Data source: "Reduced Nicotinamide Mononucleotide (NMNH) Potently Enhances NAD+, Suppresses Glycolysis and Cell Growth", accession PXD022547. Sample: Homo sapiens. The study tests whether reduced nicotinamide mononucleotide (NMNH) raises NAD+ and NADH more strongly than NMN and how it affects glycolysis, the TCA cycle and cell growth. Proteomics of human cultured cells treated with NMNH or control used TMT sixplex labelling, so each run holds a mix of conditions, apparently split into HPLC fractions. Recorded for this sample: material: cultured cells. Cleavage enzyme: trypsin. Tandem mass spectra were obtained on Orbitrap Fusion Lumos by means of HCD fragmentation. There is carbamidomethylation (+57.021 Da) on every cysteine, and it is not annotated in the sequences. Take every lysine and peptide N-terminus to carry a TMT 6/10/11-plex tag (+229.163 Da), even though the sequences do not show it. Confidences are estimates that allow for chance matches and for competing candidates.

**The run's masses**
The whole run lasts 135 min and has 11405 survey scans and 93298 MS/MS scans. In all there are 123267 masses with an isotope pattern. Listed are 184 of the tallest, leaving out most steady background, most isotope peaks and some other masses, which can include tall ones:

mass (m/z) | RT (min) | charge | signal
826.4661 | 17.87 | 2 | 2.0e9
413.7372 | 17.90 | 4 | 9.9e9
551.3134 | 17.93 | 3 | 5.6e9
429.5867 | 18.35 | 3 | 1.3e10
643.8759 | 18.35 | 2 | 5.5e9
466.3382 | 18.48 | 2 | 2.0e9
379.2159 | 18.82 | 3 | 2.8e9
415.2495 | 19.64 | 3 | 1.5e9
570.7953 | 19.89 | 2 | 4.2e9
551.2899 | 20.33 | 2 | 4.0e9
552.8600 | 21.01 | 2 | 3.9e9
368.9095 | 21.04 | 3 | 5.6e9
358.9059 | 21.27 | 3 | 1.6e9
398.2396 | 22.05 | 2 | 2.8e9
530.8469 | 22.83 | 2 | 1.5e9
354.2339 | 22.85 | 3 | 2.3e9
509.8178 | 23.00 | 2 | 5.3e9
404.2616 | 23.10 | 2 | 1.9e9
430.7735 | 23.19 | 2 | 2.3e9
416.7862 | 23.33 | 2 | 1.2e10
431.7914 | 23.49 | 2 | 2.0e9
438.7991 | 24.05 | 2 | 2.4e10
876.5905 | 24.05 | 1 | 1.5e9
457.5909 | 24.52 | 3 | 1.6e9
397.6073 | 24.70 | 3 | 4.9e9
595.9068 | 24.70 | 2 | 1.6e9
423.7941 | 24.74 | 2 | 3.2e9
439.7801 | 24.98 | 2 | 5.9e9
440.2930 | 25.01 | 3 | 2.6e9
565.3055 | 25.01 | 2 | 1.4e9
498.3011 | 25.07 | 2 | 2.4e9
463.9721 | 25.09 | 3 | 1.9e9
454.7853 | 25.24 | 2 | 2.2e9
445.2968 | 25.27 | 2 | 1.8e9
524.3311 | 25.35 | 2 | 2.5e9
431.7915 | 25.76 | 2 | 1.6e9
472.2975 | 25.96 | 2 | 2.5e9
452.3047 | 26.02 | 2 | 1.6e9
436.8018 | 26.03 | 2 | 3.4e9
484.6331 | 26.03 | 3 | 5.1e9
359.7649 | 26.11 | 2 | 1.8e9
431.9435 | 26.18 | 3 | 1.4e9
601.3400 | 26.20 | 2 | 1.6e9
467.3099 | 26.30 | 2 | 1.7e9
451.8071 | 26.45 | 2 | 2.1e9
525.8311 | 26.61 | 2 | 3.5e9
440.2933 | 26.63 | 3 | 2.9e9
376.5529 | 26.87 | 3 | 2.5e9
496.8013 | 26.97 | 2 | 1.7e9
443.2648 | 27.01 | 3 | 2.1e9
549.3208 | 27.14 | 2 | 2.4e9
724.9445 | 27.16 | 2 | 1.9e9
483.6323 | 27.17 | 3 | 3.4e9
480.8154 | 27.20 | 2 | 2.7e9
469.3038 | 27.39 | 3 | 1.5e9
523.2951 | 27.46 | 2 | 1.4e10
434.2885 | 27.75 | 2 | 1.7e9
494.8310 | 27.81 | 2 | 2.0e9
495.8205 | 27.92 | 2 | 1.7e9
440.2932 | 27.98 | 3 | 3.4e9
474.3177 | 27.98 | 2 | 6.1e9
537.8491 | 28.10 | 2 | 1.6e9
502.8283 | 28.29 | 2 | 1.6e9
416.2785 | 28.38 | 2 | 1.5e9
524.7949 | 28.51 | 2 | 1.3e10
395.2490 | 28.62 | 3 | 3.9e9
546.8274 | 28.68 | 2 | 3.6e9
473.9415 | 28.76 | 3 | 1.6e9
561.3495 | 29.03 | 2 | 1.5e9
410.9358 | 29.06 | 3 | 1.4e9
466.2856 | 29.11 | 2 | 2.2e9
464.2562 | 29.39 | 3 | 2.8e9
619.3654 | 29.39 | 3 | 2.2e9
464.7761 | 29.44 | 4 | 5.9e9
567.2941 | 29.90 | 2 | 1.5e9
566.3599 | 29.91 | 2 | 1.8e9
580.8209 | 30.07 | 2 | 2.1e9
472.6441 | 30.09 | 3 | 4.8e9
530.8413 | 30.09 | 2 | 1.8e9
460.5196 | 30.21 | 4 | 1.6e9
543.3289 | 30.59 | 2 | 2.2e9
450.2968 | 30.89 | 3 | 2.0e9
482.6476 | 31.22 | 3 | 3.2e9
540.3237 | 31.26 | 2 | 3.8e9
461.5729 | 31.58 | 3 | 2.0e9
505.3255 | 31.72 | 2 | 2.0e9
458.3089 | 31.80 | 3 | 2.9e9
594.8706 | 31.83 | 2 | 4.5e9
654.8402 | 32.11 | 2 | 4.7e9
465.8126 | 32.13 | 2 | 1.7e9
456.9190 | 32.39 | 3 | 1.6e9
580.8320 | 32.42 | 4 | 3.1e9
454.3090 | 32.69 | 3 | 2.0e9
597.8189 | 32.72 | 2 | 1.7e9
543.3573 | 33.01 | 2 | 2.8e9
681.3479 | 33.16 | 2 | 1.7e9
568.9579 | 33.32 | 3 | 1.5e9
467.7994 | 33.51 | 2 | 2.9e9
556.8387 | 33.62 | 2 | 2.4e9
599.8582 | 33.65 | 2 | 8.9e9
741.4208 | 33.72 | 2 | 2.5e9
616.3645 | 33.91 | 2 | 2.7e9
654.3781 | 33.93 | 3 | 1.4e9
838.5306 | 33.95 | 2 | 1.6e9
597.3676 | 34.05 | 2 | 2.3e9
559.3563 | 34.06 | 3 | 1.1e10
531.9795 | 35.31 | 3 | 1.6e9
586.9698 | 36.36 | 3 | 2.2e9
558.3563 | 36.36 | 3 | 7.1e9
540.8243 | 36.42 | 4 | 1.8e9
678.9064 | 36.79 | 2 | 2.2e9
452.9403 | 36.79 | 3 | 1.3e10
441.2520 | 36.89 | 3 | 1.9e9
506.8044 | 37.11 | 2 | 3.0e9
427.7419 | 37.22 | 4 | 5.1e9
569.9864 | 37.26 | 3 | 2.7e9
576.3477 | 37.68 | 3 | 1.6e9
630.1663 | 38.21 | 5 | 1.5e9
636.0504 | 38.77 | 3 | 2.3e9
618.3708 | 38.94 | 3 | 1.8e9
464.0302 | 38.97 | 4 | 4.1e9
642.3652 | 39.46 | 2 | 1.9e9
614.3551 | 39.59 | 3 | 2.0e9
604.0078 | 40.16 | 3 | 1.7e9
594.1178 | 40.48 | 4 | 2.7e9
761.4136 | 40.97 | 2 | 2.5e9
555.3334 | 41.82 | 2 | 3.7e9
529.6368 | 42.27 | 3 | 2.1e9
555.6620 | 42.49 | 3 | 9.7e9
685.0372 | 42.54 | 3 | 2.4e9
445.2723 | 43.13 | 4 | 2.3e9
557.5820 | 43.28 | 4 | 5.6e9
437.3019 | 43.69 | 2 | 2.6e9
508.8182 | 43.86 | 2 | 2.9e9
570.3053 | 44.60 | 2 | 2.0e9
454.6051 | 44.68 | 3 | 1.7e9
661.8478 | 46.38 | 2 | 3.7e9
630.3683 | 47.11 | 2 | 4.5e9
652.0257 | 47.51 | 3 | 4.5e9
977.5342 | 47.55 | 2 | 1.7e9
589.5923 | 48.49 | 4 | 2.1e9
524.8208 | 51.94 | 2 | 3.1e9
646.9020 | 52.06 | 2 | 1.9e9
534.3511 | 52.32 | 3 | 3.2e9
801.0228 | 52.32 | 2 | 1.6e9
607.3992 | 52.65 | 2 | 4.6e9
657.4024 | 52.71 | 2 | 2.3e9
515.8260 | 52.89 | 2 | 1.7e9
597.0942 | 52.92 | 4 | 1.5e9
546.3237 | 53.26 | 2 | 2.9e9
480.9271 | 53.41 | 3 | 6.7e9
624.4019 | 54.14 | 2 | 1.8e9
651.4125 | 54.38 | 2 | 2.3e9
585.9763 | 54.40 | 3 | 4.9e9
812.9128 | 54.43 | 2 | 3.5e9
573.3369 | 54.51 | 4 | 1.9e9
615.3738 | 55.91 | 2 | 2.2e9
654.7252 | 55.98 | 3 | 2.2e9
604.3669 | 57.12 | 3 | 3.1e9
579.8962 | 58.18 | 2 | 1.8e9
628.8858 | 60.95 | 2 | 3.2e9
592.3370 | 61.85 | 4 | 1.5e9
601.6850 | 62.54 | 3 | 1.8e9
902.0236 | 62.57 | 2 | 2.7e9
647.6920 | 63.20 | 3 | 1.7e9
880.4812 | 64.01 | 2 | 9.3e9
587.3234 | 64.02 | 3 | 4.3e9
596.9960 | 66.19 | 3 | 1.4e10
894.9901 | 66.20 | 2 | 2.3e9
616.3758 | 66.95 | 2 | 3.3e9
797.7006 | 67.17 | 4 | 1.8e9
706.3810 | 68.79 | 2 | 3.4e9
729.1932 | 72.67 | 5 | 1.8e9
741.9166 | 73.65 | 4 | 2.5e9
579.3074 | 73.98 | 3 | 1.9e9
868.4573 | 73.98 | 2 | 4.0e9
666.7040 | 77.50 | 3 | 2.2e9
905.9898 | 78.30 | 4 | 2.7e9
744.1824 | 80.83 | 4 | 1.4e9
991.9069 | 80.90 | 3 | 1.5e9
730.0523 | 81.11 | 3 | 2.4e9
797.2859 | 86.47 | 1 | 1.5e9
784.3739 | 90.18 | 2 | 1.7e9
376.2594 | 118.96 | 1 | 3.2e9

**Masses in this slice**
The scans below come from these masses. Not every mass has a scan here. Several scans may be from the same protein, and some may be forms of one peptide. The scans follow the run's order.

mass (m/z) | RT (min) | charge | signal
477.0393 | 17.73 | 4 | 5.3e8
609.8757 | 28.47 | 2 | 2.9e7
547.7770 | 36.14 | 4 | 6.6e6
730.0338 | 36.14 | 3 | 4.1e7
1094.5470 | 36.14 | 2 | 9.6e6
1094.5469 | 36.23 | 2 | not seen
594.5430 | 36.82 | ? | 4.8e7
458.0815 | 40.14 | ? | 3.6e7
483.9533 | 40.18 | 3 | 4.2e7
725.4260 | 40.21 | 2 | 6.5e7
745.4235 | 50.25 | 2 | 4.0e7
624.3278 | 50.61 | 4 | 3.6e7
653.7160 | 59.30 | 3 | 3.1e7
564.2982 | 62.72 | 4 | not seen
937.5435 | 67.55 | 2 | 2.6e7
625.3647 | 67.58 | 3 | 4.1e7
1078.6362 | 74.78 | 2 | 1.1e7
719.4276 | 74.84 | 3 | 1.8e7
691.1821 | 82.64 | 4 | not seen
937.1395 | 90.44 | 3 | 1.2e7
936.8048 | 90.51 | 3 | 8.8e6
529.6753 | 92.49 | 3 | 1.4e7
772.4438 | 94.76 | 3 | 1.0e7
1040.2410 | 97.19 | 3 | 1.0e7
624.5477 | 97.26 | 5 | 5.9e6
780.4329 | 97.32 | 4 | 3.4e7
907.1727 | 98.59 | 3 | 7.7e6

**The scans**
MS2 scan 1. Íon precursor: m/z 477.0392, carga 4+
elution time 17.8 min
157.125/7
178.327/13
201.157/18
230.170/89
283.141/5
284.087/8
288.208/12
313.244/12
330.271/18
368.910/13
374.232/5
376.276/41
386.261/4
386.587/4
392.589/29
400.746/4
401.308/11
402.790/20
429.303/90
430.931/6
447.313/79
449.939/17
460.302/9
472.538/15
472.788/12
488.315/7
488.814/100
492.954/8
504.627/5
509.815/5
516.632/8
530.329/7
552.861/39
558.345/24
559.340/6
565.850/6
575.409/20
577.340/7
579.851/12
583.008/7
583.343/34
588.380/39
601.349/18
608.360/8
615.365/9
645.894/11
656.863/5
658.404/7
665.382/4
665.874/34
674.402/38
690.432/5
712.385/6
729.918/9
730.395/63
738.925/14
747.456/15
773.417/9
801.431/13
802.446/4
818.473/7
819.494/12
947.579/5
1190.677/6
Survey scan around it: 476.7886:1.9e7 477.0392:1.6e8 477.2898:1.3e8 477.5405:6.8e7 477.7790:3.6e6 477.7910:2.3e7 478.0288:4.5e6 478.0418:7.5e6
Peak identities: nothing assigned
Interpretation: none found

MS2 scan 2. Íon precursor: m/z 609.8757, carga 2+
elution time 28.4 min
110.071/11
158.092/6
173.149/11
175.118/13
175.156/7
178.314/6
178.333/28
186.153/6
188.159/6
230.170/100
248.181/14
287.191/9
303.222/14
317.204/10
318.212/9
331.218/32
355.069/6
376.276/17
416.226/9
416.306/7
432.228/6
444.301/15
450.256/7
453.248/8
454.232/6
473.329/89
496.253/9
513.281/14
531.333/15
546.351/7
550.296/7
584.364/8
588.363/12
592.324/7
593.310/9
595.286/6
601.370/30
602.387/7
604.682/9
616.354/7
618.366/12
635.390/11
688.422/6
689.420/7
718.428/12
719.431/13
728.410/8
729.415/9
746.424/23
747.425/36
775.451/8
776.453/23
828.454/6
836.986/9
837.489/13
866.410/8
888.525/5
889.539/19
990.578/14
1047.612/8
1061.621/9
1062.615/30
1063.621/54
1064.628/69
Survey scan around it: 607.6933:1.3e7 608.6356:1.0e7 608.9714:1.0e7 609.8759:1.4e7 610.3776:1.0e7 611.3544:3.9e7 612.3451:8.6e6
Peak identities:
intact tag	230.170
a1	303.222
b1	331.218
y1	376.276
a2	416.306
b2	444.301
y2	473.329
b3	531.333
y3-NH3	584.364
b4	618.366
y4	688.422
a5	718.428
b5-H2O	728.410
b5	746.424
y5	775.451
Interpretation: TLSSQPK (0.99)
Source protein: Actin filament-associated protein 1 (AFAP1, Q8N556)

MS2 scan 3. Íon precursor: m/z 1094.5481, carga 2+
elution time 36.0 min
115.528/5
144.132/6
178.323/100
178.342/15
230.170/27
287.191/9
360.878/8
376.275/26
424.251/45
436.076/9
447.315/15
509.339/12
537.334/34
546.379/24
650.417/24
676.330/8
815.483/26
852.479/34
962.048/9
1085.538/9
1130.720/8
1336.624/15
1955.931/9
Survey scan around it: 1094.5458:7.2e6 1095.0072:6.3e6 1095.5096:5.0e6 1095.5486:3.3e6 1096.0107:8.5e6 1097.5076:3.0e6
Peak identities:
intact tag	230.170
b1	287.191
y1	376.275
b2	424.251
y2	447.315
a3	509.339
b3	537.334
y3	546.379
b4	650.417
y6	815.483
b6	852.479
parent-H2O²⁺	1085.538
y11	1336.624
Interpretation: GHIISDGGCSCPGDVAK (0.99)
Source protein: GMP reductase 2 (GMPR2, Q9P2T1)

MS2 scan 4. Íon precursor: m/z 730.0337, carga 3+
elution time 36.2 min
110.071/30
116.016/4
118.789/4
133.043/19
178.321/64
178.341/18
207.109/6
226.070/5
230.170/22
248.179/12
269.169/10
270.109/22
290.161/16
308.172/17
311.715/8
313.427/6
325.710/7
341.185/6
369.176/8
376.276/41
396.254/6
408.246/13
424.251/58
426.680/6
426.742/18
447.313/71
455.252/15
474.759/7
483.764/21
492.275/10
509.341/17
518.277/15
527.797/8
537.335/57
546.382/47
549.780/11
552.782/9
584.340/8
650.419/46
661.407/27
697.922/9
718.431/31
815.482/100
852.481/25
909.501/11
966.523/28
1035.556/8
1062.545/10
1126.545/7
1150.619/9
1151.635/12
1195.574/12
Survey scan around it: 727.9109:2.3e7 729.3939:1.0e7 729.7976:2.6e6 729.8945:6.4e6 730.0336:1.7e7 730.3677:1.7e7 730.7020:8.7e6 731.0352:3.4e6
Same neutral mass as scan 3, at another charge and at about the same time. Recurring here: scan 3's b2, b3, b4, b6, y1, y2, y3 and y6.
Peak identities:
imm. H	110.071
imm. C(cam)	133.043
intact tag	230.170
b3²⁺	269.169
int(PGD)	270.109
b4²⁺	325.710
int(PGDV)	369.176
y1	376.276
a2	396.254
y6²⁺	408.246
b2	424.251
b6²⁺	426.742
y2	447.313
b7²⁺	455.252
b8-H2O²⁺	474.759
b8²⁺	483.764
a3	509.341
b3	537.335
y3	546.382
b4	650.419
y4	661.407
y5	718.431
y6	815.482
b6	852.481
b7	909.501
b8	966.523
y8	1062.545
b9	1126.545
b10-H2O	1195.574
Interpretation: GHIISDGGCSCPGDVAK (0.99)
Source protein: GMP reductase 2 (GMPR2, Q9P2T1)

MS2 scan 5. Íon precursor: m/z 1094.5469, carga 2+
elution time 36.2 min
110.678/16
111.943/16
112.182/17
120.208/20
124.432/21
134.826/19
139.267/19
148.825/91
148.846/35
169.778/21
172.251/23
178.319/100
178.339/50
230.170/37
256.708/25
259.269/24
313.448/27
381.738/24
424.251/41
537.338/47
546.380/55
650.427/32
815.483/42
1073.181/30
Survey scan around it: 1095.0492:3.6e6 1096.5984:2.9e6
The same neutral mass as scan 4, at another charge and at about the same time. The peaks in common include that scan's b2, b3, b4, y3 and y6.
Peak identities:
intact tag	230.170
b2	424.251
b3	537.338
y3	546.380
b4	650.427
y6	815.483
Interpretation: GHIISDGGCSCPGDVAK (0.90)
Source protein: GMP reductase 2 (GMPR2, Q9P2T1)

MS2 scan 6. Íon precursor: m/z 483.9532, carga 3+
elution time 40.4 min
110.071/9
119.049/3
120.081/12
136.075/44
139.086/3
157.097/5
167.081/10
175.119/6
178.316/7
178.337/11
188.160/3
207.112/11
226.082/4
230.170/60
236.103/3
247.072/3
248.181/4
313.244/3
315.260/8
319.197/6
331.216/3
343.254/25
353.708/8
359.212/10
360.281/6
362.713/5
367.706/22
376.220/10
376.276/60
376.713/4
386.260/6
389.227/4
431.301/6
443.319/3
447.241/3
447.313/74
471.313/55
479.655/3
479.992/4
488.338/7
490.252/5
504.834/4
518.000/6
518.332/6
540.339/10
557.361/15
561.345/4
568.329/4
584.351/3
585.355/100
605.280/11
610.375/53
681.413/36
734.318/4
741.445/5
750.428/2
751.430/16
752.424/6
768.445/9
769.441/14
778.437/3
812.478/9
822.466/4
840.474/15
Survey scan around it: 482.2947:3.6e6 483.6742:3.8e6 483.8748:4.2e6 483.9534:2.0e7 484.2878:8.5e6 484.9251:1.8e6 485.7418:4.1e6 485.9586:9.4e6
Peak identities:
imm. Y	136.075
intact tag	230.170
a1	315.260
b1	343.254
y1	376.276
a2	443.319
y2	447.313
b2	471.313
a3	557.361
b3-NH3	568.329
b3	585.355
y3	610.375
y4	681.413
a5	741.445
y5-H2O	750.428
b5-H2O	751.430
y5	768.445
b5	769.441
a6	812.478
b6-H2O	822.466
b6	840.474
Interpretation: IQNPSAYAK (0.99)
Source protein: La-related protein 4B (LARP4B, Q92615)

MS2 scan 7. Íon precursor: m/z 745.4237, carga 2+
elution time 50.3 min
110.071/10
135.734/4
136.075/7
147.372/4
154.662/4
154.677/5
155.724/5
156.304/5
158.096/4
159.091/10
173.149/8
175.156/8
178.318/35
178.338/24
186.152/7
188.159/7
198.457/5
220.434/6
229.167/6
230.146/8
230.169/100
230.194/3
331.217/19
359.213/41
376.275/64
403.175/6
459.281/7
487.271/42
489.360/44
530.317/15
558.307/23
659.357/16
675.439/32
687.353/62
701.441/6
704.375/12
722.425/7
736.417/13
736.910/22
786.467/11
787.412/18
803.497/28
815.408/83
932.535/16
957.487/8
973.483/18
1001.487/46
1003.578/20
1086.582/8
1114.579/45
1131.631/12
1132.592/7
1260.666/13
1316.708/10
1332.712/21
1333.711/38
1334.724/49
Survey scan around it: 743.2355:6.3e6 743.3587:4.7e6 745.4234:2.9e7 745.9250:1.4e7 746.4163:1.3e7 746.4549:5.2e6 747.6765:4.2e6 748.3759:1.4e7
Peak identities:
imm. W	159.091
intact tag	230.169
a1	331.217
b1	359.213
y1	376.275
a2	459.281
b2	487.271
y2	489.360
a3	530.317
b3	558.307
a4	659.357
y3	675.439
b4	687.353
parent-H2O²⁺	736.417
parent-NH3²⁺	736.910
y4-NH3	786.467
a5	787.412
y4	803.497
b5	815.408
y5	932.535
b6	1001.487
y6	1003.578
a7	1086.582
b7	1114.579
y7	1131.631
Interpretation: EQAEQWLK (0.99)
Source protein: Actin filament-associated protein 1 (AFAP1, Q8N556)

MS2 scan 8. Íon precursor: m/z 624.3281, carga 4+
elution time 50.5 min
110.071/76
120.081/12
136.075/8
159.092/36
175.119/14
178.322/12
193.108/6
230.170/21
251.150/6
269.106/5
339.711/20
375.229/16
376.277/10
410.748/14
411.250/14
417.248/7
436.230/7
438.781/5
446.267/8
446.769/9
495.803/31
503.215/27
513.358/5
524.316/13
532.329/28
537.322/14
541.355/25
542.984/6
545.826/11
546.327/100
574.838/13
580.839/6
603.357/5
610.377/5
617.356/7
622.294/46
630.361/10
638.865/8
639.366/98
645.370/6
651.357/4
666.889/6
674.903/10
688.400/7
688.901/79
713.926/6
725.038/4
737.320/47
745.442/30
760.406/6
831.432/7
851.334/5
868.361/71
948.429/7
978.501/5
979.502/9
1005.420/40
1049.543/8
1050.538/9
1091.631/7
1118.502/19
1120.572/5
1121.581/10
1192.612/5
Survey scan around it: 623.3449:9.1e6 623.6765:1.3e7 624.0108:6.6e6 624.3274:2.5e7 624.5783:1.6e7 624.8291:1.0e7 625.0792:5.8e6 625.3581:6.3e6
Peak identities:
imm. H	110.071
imm. F	120.081
imm. W	159.092
y1	175.119
intact tag	230.170
int(LH)	251.150
int(HM)	269.106
y3	436.230
b4²⁺	438.781
b5²⁺	495.803
y8²⁺	503.215
b6-H2O²⁺	537.322
b10³⁺	542.984
b6²⁺	546.327
y5	622.294
b7-H2O²⁺	630.361
b7²⁺	639.366
b8²⁺	688.901
b15³⁺	725.038
y6	737.320
b9²⁺	745.442
y7-NH3	851.334
y7	868.361
y8	1005.420
y9	1118.502
Interpretation: SKTTNTWVLHMDGENFR (0.99)
Source protein: Fas apoptotic inhibitory molecule 1 (FAIM, Q9NVQ4)

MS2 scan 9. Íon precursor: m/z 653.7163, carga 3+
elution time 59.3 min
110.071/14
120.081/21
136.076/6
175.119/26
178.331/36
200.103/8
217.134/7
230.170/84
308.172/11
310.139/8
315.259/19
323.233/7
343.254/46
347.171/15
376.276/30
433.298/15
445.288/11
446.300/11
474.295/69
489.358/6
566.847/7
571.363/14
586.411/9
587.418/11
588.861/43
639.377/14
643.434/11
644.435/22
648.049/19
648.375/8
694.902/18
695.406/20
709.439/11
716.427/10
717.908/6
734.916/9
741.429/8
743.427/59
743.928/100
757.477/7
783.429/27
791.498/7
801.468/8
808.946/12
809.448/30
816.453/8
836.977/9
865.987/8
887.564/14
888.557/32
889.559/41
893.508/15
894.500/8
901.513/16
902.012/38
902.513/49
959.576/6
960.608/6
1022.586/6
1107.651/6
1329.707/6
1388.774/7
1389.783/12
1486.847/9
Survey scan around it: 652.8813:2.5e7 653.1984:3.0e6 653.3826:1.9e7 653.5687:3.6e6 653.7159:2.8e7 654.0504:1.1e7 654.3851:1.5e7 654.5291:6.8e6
Peak identities:
y1	175.119
intact tag	230.170
int(PPD)	310.139
a1	315.259
y3²⁺	323.233
b1	343.254
a2	446.300
b2	474.295
y8²⁺	588.861
parent-NH3³⁺	648.049
y10²⁺	694.902
y10²⁺ M+1	695.406
y11-NH3²⁺	734.916
y11²⁺	743.427
y11²⁺ M+1	743.928
y4-NH3	757.477
b5	783.429
y12²⁺	808.946
Interpretation: LMPPDSTTIEKLR (0.99)
Source protein: Ubiquitin carboxyl-terminal hydrolase 9X (USP9X, Q93008)

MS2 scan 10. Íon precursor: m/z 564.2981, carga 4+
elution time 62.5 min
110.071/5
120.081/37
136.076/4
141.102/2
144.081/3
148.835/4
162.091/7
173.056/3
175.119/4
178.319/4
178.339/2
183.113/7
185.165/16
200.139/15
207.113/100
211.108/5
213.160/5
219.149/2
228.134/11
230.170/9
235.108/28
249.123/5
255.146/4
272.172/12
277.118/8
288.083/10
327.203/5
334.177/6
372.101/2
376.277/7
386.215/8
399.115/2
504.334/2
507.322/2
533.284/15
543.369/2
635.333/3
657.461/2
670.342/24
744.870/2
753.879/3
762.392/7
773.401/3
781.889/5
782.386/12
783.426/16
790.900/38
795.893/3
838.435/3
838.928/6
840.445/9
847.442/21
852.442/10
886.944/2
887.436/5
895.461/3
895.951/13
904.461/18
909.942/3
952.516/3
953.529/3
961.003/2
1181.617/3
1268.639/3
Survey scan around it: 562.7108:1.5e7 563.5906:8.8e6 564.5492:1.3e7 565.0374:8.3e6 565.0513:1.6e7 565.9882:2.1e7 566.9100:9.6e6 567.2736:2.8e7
Peak identities: nothing assigned
Interpretation: no reliable match

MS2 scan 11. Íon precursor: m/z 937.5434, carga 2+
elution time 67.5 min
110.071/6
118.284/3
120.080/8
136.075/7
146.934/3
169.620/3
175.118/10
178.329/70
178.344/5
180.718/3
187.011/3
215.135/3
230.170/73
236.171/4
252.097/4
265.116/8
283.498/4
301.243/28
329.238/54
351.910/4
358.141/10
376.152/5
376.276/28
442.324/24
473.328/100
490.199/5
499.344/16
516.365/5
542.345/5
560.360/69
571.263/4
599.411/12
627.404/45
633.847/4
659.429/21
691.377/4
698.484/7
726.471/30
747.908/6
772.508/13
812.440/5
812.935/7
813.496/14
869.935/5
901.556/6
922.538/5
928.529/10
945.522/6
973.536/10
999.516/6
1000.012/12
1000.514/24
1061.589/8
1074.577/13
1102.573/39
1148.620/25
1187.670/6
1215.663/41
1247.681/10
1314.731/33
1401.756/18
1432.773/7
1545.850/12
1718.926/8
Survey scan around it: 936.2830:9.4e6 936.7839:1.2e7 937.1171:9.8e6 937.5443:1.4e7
Peak identities:
intact tag	230.170
a1	301.243
b1	329.238
y1	376.276
b2	442.324
y2	473.328
int(SCEL)	490.199
b3	499.344
y3-H2O	542.345
y3	560.360
a4	599.411
b4	627.404
y4	659.429
b5	726.471
y5	772.508
b6	813.496
y6	901.556
b7	973.536
y7	1061.589
a8	1074.577
b8	1102.573
y8	1148.620
a9	1187.670
b9	1215.663
y9	1247.681
b10	1314.731
b11	1401.756
y11	1432.773
y12	1545.850
Interpretation: VLGQVSCELVSPK (0.99)
Source protein: Exosome complex component RRP45 (EXOSC9, Q06265)

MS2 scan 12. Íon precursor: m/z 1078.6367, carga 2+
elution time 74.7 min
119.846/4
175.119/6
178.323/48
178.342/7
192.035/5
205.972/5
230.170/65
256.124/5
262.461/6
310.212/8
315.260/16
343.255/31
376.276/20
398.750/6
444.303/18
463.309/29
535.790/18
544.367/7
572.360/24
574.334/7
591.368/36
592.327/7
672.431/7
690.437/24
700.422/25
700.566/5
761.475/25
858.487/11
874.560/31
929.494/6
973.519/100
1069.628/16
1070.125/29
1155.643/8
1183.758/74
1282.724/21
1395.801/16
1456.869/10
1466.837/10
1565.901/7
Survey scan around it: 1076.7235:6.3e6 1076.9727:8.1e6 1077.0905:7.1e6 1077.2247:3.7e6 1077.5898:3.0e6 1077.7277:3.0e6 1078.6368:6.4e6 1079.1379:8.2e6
Peak identities:
intact tag	230.170
int(PLV)	310.212
a1	315.260
b1	343.255
y1	376.276
b2	444.303
y2	463.309
a3	544.367
b3	572.360
y3-NH3	574.334
y3	591.368
y4-H2O	672.431
y4	690.437
b4	700.422
y5	761.475
b6	858.487
y6	874.560
b7	973.519
parent-H2O²⁺	1069.628
parent-NH3²⁺	1070.125
y9	1183.758
b10	1282.724
b11	1395.801
y12	1456.869
b12	1466.837
b13	1565.901
Interpretation: ITQQGTDPLVLAVQSK (0.99)
Source protein: Actin filament-associated protein 1 (AFAP1, Q8N556)

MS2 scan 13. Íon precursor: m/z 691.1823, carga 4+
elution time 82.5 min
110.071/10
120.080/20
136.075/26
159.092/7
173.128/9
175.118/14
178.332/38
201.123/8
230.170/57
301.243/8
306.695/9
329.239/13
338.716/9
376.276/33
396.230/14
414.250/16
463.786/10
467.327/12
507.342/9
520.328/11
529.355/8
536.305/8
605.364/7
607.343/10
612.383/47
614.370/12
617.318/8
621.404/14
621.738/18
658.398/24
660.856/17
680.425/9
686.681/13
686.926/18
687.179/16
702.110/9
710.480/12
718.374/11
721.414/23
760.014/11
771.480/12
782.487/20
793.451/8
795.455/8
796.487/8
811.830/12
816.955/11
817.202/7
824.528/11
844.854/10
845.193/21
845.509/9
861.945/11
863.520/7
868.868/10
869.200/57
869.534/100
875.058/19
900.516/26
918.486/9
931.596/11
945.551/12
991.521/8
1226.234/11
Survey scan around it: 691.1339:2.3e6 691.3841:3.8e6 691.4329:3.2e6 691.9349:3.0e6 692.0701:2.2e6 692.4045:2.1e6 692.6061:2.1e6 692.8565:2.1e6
Peak identities:
intact tag	230.170
a1	301.243
b1	329.239
y1	376.276
y4²⁺	467.327
b3	529.355
y10³⁺	621.404
y10³⁺ M+1	621.738
b4	658.398
parent-H2O⁴⁺	686.681
parent-NH3⁴⁺	686.926
parent-NH3⁴⁺ M+1	687.179
y12³⁺	702.110
y6²⁺	710.480
y7²⁺	760.014
b5	771.480
y15³⁺	811.830
y8²⁺	824.528
y9²⁺	875.058
b6	900.516
y10²⁺	931.596
Interpretation: VSLELELTEVKESLKK (0.99)
Source protein: Actin filament-associated protein 1 (AFAP1, Q8N556)

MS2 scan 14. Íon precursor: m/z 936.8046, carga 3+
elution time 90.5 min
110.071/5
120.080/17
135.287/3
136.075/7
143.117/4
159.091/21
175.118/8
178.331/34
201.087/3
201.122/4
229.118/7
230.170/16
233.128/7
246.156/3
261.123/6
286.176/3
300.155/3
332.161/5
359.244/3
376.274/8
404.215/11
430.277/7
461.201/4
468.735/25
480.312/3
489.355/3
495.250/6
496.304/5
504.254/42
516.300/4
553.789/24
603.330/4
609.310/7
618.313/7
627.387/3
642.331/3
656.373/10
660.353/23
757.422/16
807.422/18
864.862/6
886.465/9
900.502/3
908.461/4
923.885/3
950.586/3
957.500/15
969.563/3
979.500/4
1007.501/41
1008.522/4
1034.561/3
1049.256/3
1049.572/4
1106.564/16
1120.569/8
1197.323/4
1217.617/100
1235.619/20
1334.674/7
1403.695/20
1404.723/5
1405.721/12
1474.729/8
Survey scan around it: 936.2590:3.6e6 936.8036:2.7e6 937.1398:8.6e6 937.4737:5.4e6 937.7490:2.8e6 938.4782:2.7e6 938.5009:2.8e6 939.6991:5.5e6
Peak identities:
imm. F	120.080
imm. Y	136.075
imm. W	159.091
y1	175.118
int(EA)	201.087
int(VE-CO)	201.122
int(VE)	229.118
intact tag	230.170
int(PY-CO)	233.128
y2	246.156
int(PY)	261.123
int(EAV)	300.155
int(PYA)	332.161
y3	359.244
y4	430.277
int(PYAE)	461.201
b4	516.300
b5	603.330
y11²⁺	609.310
y6	656.373
b6	660.353
y7	757.422
b7	807.422
y8	886.465
y9	957.500
a9	979.500
b9	1007.501
b10	1106.564
y10	1120.569
y11	1217.617
b11	1235.619
b12	1334.674
y12	1403.695
b13	1405.721
y13	1474.729
Interpretation: AAGSSGFEAVEVAWPYAETPEALAR (0.99)
Source protein: Putative hydroxypyruvate isomerase (HYI, Q5T013)

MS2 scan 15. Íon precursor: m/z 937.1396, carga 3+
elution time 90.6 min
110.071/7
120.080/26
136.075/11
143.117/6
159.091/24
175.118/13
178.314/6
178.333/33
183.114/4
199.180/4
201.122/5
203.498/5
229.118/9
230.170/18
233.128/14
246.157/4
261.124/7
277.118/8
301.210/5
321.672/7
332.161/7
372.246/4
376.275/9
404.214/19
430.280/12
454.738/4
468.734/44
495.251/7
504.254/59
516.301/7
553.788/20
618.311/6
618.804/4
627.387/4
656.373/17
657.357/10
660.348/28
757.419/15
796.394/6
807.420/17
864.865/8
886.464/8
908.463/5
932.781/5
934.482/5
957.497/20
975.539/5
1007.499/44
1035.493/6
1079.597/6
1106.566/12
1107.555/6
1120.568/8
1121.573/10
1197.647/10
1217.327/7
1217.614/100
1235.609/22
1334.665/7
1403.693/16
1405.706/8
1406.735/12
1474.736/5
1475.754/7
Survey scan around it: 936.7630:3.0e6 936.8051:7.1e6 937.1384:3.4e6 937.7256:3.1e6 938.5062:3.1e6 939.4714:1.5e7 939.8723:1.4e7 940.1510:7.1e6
Peak identities:
imm. F	120.080
imm. Y	136.075
imm. W	159.091
y1	175.118
int(VE-CO)	201.122
int(VE)	229.118
intact tag	230.170
int(PY-CO)	233.128
y2	246.157
int(PY)	261.124
int(FE)	277.118
b1	301.210
int(PYA)	332.161
b2	372.246
y4	430.280
b4	516.301
y6	656.373
b6	660.348
y7	757.419
b7	807.420
y8	886.464
y9	957.497
b9	1007.499
b10	1106.566
y10	1120.568
y10 M+1	1121.573
y11	1217.614
b11	1235.609
b12	1334.665
y12	1403.693
b13	1405.706
y13	1474.736
Interpretation: AAGSSGFEAVEVAWPYAETPEALAR at M+1 (0.99)
Source protein: Putative hydroxypyruvate isomerase (HYI, Q5T013)

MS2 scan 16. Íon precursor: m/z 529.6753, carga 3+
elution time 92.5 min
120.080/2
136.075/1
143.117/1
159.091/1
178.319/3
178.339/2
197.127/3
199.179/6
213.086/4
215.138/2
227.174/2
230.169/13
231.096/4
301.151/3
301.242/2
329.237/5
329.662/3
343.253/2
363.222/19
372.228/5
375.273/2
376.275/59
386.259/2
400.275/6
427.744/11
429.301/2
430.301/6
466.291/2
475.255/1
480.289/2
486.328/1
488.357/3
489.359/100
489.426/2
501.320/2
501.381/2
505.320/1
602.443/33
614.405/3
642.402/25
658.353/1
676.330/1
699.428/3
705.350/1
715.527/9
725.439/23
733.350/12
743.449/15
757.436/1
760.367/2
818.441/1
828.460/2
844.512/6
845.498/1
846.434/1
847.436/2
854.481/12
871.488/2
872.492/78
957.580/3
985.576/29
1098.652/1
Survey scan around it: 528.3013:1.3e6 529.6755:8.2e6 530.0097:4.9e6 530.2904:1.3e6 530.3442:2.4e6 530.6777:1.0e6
Peak identities:
int(IT-H2O)	197.127
int(LI-CO)	199.179
int(TE-H2O)	213.086
int(IT)	215.138
int(LI)	227.174
intact tag	230.169
int(TE)	231.096
a1	301.242
b1	329.237
y1	376.275
b2	400.275
y2	489.359
a3	501.320
y3	602.443
a4	614.405
b4	642.402
y4	715.527
b5-H2O	725.439
b5	743.449
b6-H2O	854.481
b6	872.492
a7	957.580
b7	985.576
b8	1098.652
Interpretation: VAEITELILK (0.99)
Source protein: Exosome complex component RRP45 (EXOSC9, Q06265)

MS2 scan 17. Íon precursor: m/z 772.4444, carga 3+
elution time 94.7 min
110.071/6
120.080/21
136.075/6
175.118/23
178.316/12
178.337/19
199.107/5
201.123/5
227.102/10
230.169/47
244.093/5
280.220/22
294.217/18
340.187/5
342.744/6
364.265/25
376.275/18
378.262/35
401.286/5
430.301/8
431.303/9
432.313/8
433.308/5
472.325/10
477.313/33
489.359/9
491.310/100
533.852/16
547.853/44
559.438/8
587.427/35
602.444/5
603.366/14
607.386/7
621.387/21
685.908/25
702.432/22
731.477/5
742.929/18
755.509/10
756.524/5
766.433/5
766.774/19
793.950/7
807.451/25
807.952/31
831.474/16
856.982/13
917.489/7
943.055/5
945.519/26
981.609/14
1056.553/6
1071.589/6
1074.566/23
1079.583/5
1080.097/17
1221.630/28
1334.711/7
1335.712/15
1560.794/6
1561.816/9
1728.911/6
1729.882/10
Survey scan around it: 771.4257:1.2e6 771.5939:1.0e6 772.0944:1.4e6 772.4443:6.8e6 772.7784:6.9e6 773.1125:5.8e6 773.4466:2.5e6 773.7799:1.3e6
Peak identities:
imm. F	120.080
y1	175.118
int(PE-CO)	199.107
int(PE)	227.102
intact tag	230.169
int(EN)	244.093
b1²⁺	294.217
int(PEI)	340.187
b2²⁺	342.744
b3²⁺	378.262
y3	401.286
y4	472.325
b5²⁺	491.310
b6²⁺	547.853
a1	559.438
b1	587.427
y5	603.366
b7²⁺	621.387
b8²⁺	685.908
y6	702.432
b9²⁺	742.929
parent-H2O³⁺	766.433
parent-NH3³⁺	766.774
b10²⁺	807.451
b10²⁺ M+1	807.952
y7	831.474
b11²⁺	856.982
y8	945.519
b5	981.609
y9-H2O	1056.553
y9	1074.566
y10	1221.630
y11	1334.711
y13	1560.794
y15	1728.911
Interpretation: KPAPEIFENEVMALLR (0.99)
Source protein: Succinate dehydrogenase assembly factor 2, mitochondrial (SDHAF2, Q9NX18)

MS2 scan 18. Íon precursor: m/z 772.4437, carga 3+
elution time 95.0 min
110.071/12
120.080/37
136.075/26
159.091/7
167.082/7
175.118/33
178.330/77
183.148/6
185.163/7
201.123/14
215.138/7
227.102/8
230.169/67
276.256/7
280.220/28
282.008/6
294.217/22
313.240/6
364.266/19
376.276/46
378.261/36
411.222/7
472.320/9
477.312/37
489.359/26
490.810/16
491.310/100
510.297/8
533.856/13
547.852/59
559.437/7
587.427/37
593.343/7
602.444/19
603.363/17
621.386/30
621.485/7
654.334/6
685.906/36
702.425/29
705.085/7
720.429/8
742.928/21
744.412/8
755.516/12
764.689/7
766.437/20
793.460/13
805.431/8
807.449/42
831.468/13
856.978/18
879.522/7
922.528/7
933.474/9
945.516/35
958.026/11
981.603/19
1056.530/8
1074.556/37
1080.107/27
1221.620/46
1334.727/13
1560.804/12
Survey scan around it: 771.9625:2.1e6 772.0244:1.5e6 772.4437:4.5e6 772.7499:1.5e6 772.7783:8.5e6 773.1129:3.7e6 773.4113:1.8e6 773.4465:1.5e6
The same precursor as scan 17 and at about the same time. Shared peaks include scan 17's y4, y5, y6, y7, y8, y9, y10 and y13.
Peak identities:
imm. F	120.080
y1	175.118
int(PE)	227.102
intact tag	230.169
b1²⁺	294.217
b3²⁺	378.261
int(APEI)	411.222
y4	472.320
b5²⁺	491.310
b6²⁺	547.852
a1	559.437
b1	587.427
y5	603.363
b7²⁺	621.386
b8²⁺	685.906
y6	702.425
b9²⁺	742.928
b3	755.516
parent-H2O³⁺	766.437
b10²⁺	807.449
y7	831.468
b11²⁺	856.978
y8	945.516
b13²⁺	958.026
b5	981.603
y9	1074.556
y10	1221.620
y13	1560.804
Interpretation: KPAPEIFENEVMALLR (0.99)
Source protein: Succinate dehydrogenase assembly factor 2, mitochondrial (SDHAF2, Q9NX18)

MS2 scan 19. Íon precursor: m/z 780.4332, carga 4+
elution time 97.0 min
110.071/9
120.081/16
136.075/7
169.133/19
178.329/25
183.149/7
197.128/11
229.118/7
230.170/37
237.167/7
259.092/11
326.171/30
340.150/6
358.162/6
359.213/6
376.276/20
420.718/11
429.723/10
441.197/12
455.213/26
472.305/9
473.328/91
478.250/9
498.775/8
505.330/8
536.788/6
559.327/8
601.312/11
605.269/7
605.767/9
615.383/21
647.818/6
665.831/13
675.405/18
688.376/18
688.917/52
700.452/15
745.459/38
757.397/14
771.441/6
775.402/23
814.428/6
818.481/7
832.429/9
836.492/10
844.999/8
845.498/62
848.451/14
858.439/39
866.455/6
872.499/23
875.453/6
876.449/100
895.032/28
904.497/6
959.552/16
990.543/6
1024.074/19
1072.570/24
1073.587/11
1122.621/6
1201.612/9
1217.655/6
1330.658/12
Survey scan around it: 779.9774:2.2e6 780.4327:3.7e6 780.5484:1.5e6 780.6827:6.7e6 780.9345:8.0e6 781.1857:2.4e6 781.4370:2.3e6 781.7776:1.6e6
Peak identities:
imm. F	120.081
int(PV-CO)	169.133
int(PV)	197.128
int(VE)	229.118
intact tag	230.170
y2²⁺	237.167
int(EE)	259.092
int(PVE)	326.171
int(VEE-H2O)	340.150
int(VEE)	358.162
b1	359.213
y1	376.276
int(PVEE)	455.213
y2	473.328
int(FK)	505.330
b3	559.327
y7²⁺	615.383
b4	688.376
y8²⁺	688.917
y4	700.452
y9²⁺	745.459
b5-H2O	757.397
b5	775.402
y11-H2O²⁺	836.492
y11²⁺	845.498
a6	848.451
b6-H2O	858.439
y6	872.499
b6	876.449
y12²⁺	895.032
y13²⁺	959.552
y14²⁺	1024.074
b8	1072.570
b9	1201.612
b10	1330.658
Interpretation: EISESTPVEEVEALFKGDNLPK (0.99)
Source protein: La-related protein 4B (LARP4B, Q92615)

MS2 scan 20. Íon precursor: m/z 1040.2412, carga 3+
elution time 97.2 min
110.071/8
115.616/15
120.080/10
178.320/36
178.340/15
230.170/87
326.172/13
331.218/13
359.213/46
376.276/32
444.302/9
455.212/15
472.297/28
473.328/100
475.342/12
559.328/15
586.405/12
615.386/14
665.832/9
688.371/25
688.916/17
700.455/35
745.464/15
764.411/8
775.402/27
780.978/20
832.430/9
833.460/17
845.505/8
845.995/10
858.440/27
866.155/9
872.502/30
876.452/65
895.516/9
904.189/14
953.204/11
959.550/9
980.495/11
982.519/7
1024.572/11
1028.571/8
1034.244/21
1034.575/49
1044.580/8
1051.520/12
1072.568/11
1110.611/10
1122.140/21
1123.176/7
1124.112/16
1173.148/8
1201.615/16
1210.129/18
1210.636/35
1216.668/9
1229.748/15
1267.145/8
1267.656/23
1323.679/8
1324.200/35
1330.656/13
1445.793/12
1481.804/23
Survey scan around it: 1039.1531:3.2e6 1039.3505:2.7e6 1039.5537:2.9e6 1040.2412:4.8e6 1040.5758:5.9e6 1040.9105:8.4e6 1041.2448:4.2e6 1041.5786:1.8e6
The same neutral mass as scan 19, at another charge and at about the same time. Recurring here: that scan's y2, y4, y6, y7²⁺, y8²⁺, y9²⁺, y11²⁺ and y13²⁺.
Peak identities:
imm. F	120.080
intact tag	230.170
int(PVE)	326.172
a1	331.218
b1	359.213
y1	376.276
a2	444.302
int(PVEE)	455.212
b2	472.297
y2	473.328
b3	559.328
y3	586.405
y7²⁺	615.386
b4	688.371
y8²⁺	688.916
y4	700.455
y9²⁺	745.464
b5	775.402
y10²⁺	780.978
y11²⁺	845.505
b6-H2O	858.440
y6	872.502
b6	876.452
y13²⁺	959.550
parent-H2O³⁺	1034.244
parent-NH3³⁺	1034.575
a8	1044.580
b8	1072.568
y16²⁺	1122.140
b16²⁺	1124.112
b9	1201.615
b18²⁺	1210.129
b18²⁺ M+1	1210.636
y7	1229.748
b19²⁺	1267.145
b19²⁺ M+1	1267.656
b20²⁺	1323.679
y20²⁺	1324.200
b10	1330.656
Interpretation: EISESTPVEEVEALFKGDNLPK (0.99)
Source protein: La-related protein 4B (LARP4B, Q92615)

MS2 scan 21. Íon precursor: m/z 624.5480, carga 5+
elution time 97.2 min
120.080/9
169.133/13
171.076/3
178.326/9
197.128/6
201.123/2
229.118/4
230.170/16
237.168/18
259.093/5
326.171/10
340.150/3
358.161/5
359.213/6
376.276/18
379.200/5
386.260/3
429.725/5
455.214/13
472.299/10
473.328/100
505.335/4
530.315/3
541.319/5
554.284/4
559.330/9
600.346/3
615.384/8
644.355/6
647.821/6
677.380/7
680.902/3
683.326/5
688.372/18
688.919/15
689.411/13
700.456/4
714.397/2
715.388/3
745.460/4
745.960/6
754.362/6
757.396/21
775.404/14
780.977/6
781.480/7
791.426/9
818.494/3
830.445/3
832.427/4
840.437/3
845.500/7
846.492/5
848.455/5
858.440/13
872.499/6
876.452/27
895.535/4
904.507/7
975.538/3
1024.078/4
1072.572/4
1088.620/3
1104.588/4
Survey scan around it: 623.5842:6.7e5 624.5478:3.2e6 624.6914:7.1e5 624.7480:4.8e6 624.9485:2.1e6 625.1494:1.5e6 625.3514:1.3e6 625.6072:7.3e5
Same neutral mass as scan 19, in a different charge state and at about the same time. The peaks in common include that scan's y2²⁺, y4, y6, y7²⁺, y8²⁺, y9²⁺, y11²⁺ and y14²⁺.
Peak identities:
imm. F	120.080
int(PV-CO)	169.133
int(PV)	197.128
int(IS)	201.123
int(VE)	229.118
intact tag	230.170
y2²⁺	237.168
int(EE)	259.093
int(PVE)	326.171
int(VEE-H2O)	340.150
int(VEE)	358.161
b1	359.213
y1	376.276
int(PVEE)	455.214
b2	472.299
y2	473.328
int(FK)	505.335
int(KGD)	530.315
b3-H2O	541.319
int(PVEEV)	554.284
b3	559.330
y7²⁺	615.384
int(KGDN)	644.355
int(FKGD)	677.380
int(PVEEVE)	683.326
b4	688.372
y8²⁺	688.919
y4	700.456
y9²⁺	745.460
y9²⁺ M+1	745.960
b5-H2O	757.396
b5	775.404
y10²⁺	780.977
y10²⁺ M+1	781.480
y11²⁺	845.500
a6	848.455
b6-H2O	858.440
y6	872.499
b6	876.452
y14²⁺	1024.078
b8	1072.572
Interpretation: EISESTPVEEVEALFKGDNLPK (0.99)
Source protein: La-related protein 4B (LARP4B, Q92615)

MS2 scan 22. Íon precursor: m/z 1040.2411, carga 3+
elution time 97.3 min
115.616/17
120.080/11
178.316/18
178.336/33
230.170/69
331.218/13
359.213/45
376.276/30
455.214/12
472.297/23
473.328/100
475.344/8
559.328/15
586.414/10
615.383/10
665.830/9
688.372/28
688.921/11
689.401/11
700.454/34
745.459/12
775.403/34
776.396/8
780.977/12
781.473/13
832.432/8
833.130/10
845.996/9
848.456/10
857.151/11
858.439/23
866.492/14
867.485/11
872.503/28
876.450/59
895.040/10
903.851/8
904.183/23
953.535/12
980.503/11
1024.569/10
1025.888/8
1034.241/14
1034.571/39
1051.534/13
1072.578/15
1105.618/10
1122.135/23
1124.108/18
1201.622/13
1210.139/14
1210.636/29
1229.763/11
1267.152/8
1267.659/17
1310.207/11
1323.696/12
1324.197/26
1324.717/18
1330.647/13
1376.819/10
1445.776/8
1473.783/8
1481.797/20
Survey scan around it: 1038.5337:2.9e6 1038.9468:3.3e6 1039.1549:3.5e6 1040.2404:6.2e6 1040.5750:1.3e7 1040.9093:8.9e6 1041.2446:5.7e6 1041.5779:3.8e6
The same precursor as scan 20 and at about the same time. The peaks in common include that scan's y6, y7, y7²⁺, y8²⁺, y9²⁺, y10²⁺, y16²⁺ and y20²⁺.
Peak identities:
imm. F	120.080
intact tag	230.170
a1	331.218
b1	359.213
y1	376.276
int(PVEE)	455.214
b2	472.297
y2	473.328
b3	559.328
y3	586.414
y7²⁺	615.383
b4	688.372
y8²⁺	688.921
y4	700.454
y9²⁺	745.459
b5	775.403
y10²⁺	780.977
y10²⁺ M+1	781.473
a6	848.456
b6-H2O	858.439
y6	872.503
b6	876.450
y12²⁺	895.040
parent-H2O³⁺	1034.241
parent-NH3³⁺	1034.571
b8	1072.578
y16²⁺	1122.135
b16²⁺	1124.108
b9	1201.622
b18²⁺	1210.139
b18²⁺ M+1	1210.636
y7	1229.763
b19²⁺	1267.152
b19²⁺ M+1	1267.659
b20²⁺	1323.696
y20²⁺	1324.197
b10	1330.647
y8	1376.819
Interpretation: EISESTPVEEVEALFKGDNLPK (0.99)
Source protein: La-related protein 4B (LARP4B, Q92615)

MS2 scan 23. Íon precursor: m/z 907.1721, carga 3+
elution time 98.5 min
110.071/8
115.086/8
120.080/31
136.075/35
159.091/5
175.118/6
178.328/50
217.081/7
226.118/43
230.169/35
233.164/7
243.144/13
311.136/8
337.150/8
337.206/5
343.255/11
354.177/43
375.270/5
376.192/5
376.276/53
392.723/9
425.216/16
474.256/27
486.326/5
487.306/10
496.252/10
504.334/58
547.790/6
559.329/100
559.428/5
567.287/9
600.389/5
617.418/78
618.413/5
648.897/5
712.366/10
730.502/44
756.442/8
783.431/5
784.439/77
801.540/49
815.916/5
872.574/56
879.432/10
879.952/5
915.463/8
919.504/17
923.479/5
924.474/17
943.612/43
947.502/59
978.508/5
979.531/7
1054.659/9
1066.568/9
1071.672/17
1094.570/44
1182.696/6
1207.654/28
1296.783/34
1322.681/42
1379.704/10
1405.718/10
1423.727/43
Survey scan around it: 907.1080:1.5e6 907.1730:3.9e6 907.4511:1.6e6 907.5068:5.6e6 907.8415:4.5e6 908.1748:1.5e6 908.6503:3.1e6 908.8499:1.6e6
Peak identities:
imm. F	120.080
imm. Y	136.075
int(TD)	217.081
int(PQ)	226.118
intact tag	230.169
int(YF)	311.136
b1	343.255
int(PQQ)	354.177
y1	376.276
int(PQQA)	425.216
y2-H2O	486.326
y2-NH3	487.306
int(PQQAA)	496.252
y2	504.334
b3	559.329
int(PQQAAA)	567.287
y3-NH3	600.389
y3	617.418
y10²⁺	648.897
y4	730.502
a5	756.442
b5	784.439
y5	801.540
y6	872.574
a6	919.504
y7	943.612
b6	947.502
y8	1071.672
b7	1094.570
y9-NH3	1182.696
b8	1207.654
y10	1296.783
b9	1322.681
b10-H2O	1405.718
b10	1423.727
Interpretation: ITDPQYFLDTPQQAAAILQK (0.99)
Source protein: Putative hydroxypyruvate isomerase (HYI, Q5T013)

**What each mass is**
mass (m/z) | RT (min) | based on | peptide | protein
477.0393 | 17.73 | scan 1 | unknown | -
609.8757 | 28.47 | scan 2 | TLSSQPK | AFAP1
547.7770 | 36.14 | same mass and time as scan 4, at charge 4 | GHIISDGGCSCPGDVAK | GMPR2
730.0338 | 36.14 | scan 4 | GHIISDGGCSCPGDVAK | GMPR2
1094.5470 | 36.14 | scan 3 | GHIISDGGCSCPGDVAK | GMPR2
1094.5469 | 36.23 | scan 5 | GHIISDGGCSCPGDVAK | GMPR2
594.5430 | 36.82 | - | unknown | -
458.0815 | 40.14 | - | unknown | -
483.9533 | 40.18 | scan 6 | IQNPSAYAK | LARP4B
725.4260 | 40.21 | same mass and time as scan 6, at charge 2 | IQNPSAYAK | LARP4B
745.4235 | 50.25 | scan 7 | EQAEQWLK | AFAP1
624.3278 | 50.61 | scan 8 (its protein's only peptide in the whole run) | SKTTNTWVLHMDGENFR | FAIM (rests on one peptide)
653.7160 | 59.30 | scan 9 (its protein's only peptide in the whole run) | LMPPDSTTIEKLR | USP9X (rests on one peptide)
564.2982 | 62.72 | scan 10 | unknown | -
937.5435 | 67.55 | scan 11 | VLGQVSCELVSPK | EXOSC9
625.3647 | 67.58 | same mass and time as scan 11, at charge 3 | VLGQVSCELVSPK | EXOSC9
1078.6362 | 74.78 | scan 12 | ITQQGTDPLVLAVQSK | AFAP1
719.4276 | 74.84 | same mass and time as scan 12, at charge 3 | ITQQGTDPLVLAVQSK | AFAP1
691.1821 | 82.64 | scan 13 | VSLELELTEVKESLKK | AFAP1
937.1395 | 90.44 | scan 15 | AAGSSGFEAVEVAWPYAETPEALAR at M+1 | HYI
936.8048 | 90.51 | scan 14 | AAGSSGFEAVEVAWPYAETPEALAR | HYI
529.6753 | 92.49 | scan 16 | VAEITELILK | EXOSC9
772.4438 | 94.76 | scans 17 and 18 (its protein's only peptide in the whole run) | KPAPEIFENEVMALLR | SDHAF2 (rests on one peptide)
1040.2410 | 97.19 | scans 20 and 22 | EISESTPVEEVEALFKGDNLPK | LARP4B
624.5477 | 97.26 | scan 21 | EISESTPVEEVEALFKGDNLPK | LARP4B
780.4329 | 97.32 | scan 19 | EISESTPVEEVEALFKGDNLPK | LARP4B
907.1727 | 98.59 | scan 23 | ITDPQYFLDTPQQAAAILQK | HYI

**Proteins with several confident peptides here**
- Scans 2, 7, 12 and 13: 4 peptides of Actin filament-associated protein 1 (AFAP1, Q8N556). These scans cover residues 219-242, 529-535 and 630-645 of its 730 residues.
- Scans 6, 19, 20, 21 and 22: 2 peptides of La-related protein 4B (LARP4B, Q92615). These scans cover residues 242-263 and 464-472 of its 738 residues.
- Scans 11 and 16: 2 peptides of Exosome complex component RRP45 (EXOSC9, Q06265). These scans cover residues 55-67 and 258-267 of its 439 residues.
- Scans 14, 15 and 23: 2 peptides of Putative hydroxypyruvate isomerase (HYI, Q5T013). These scans cover residues 26-50 and 156-175 of its 277 residues.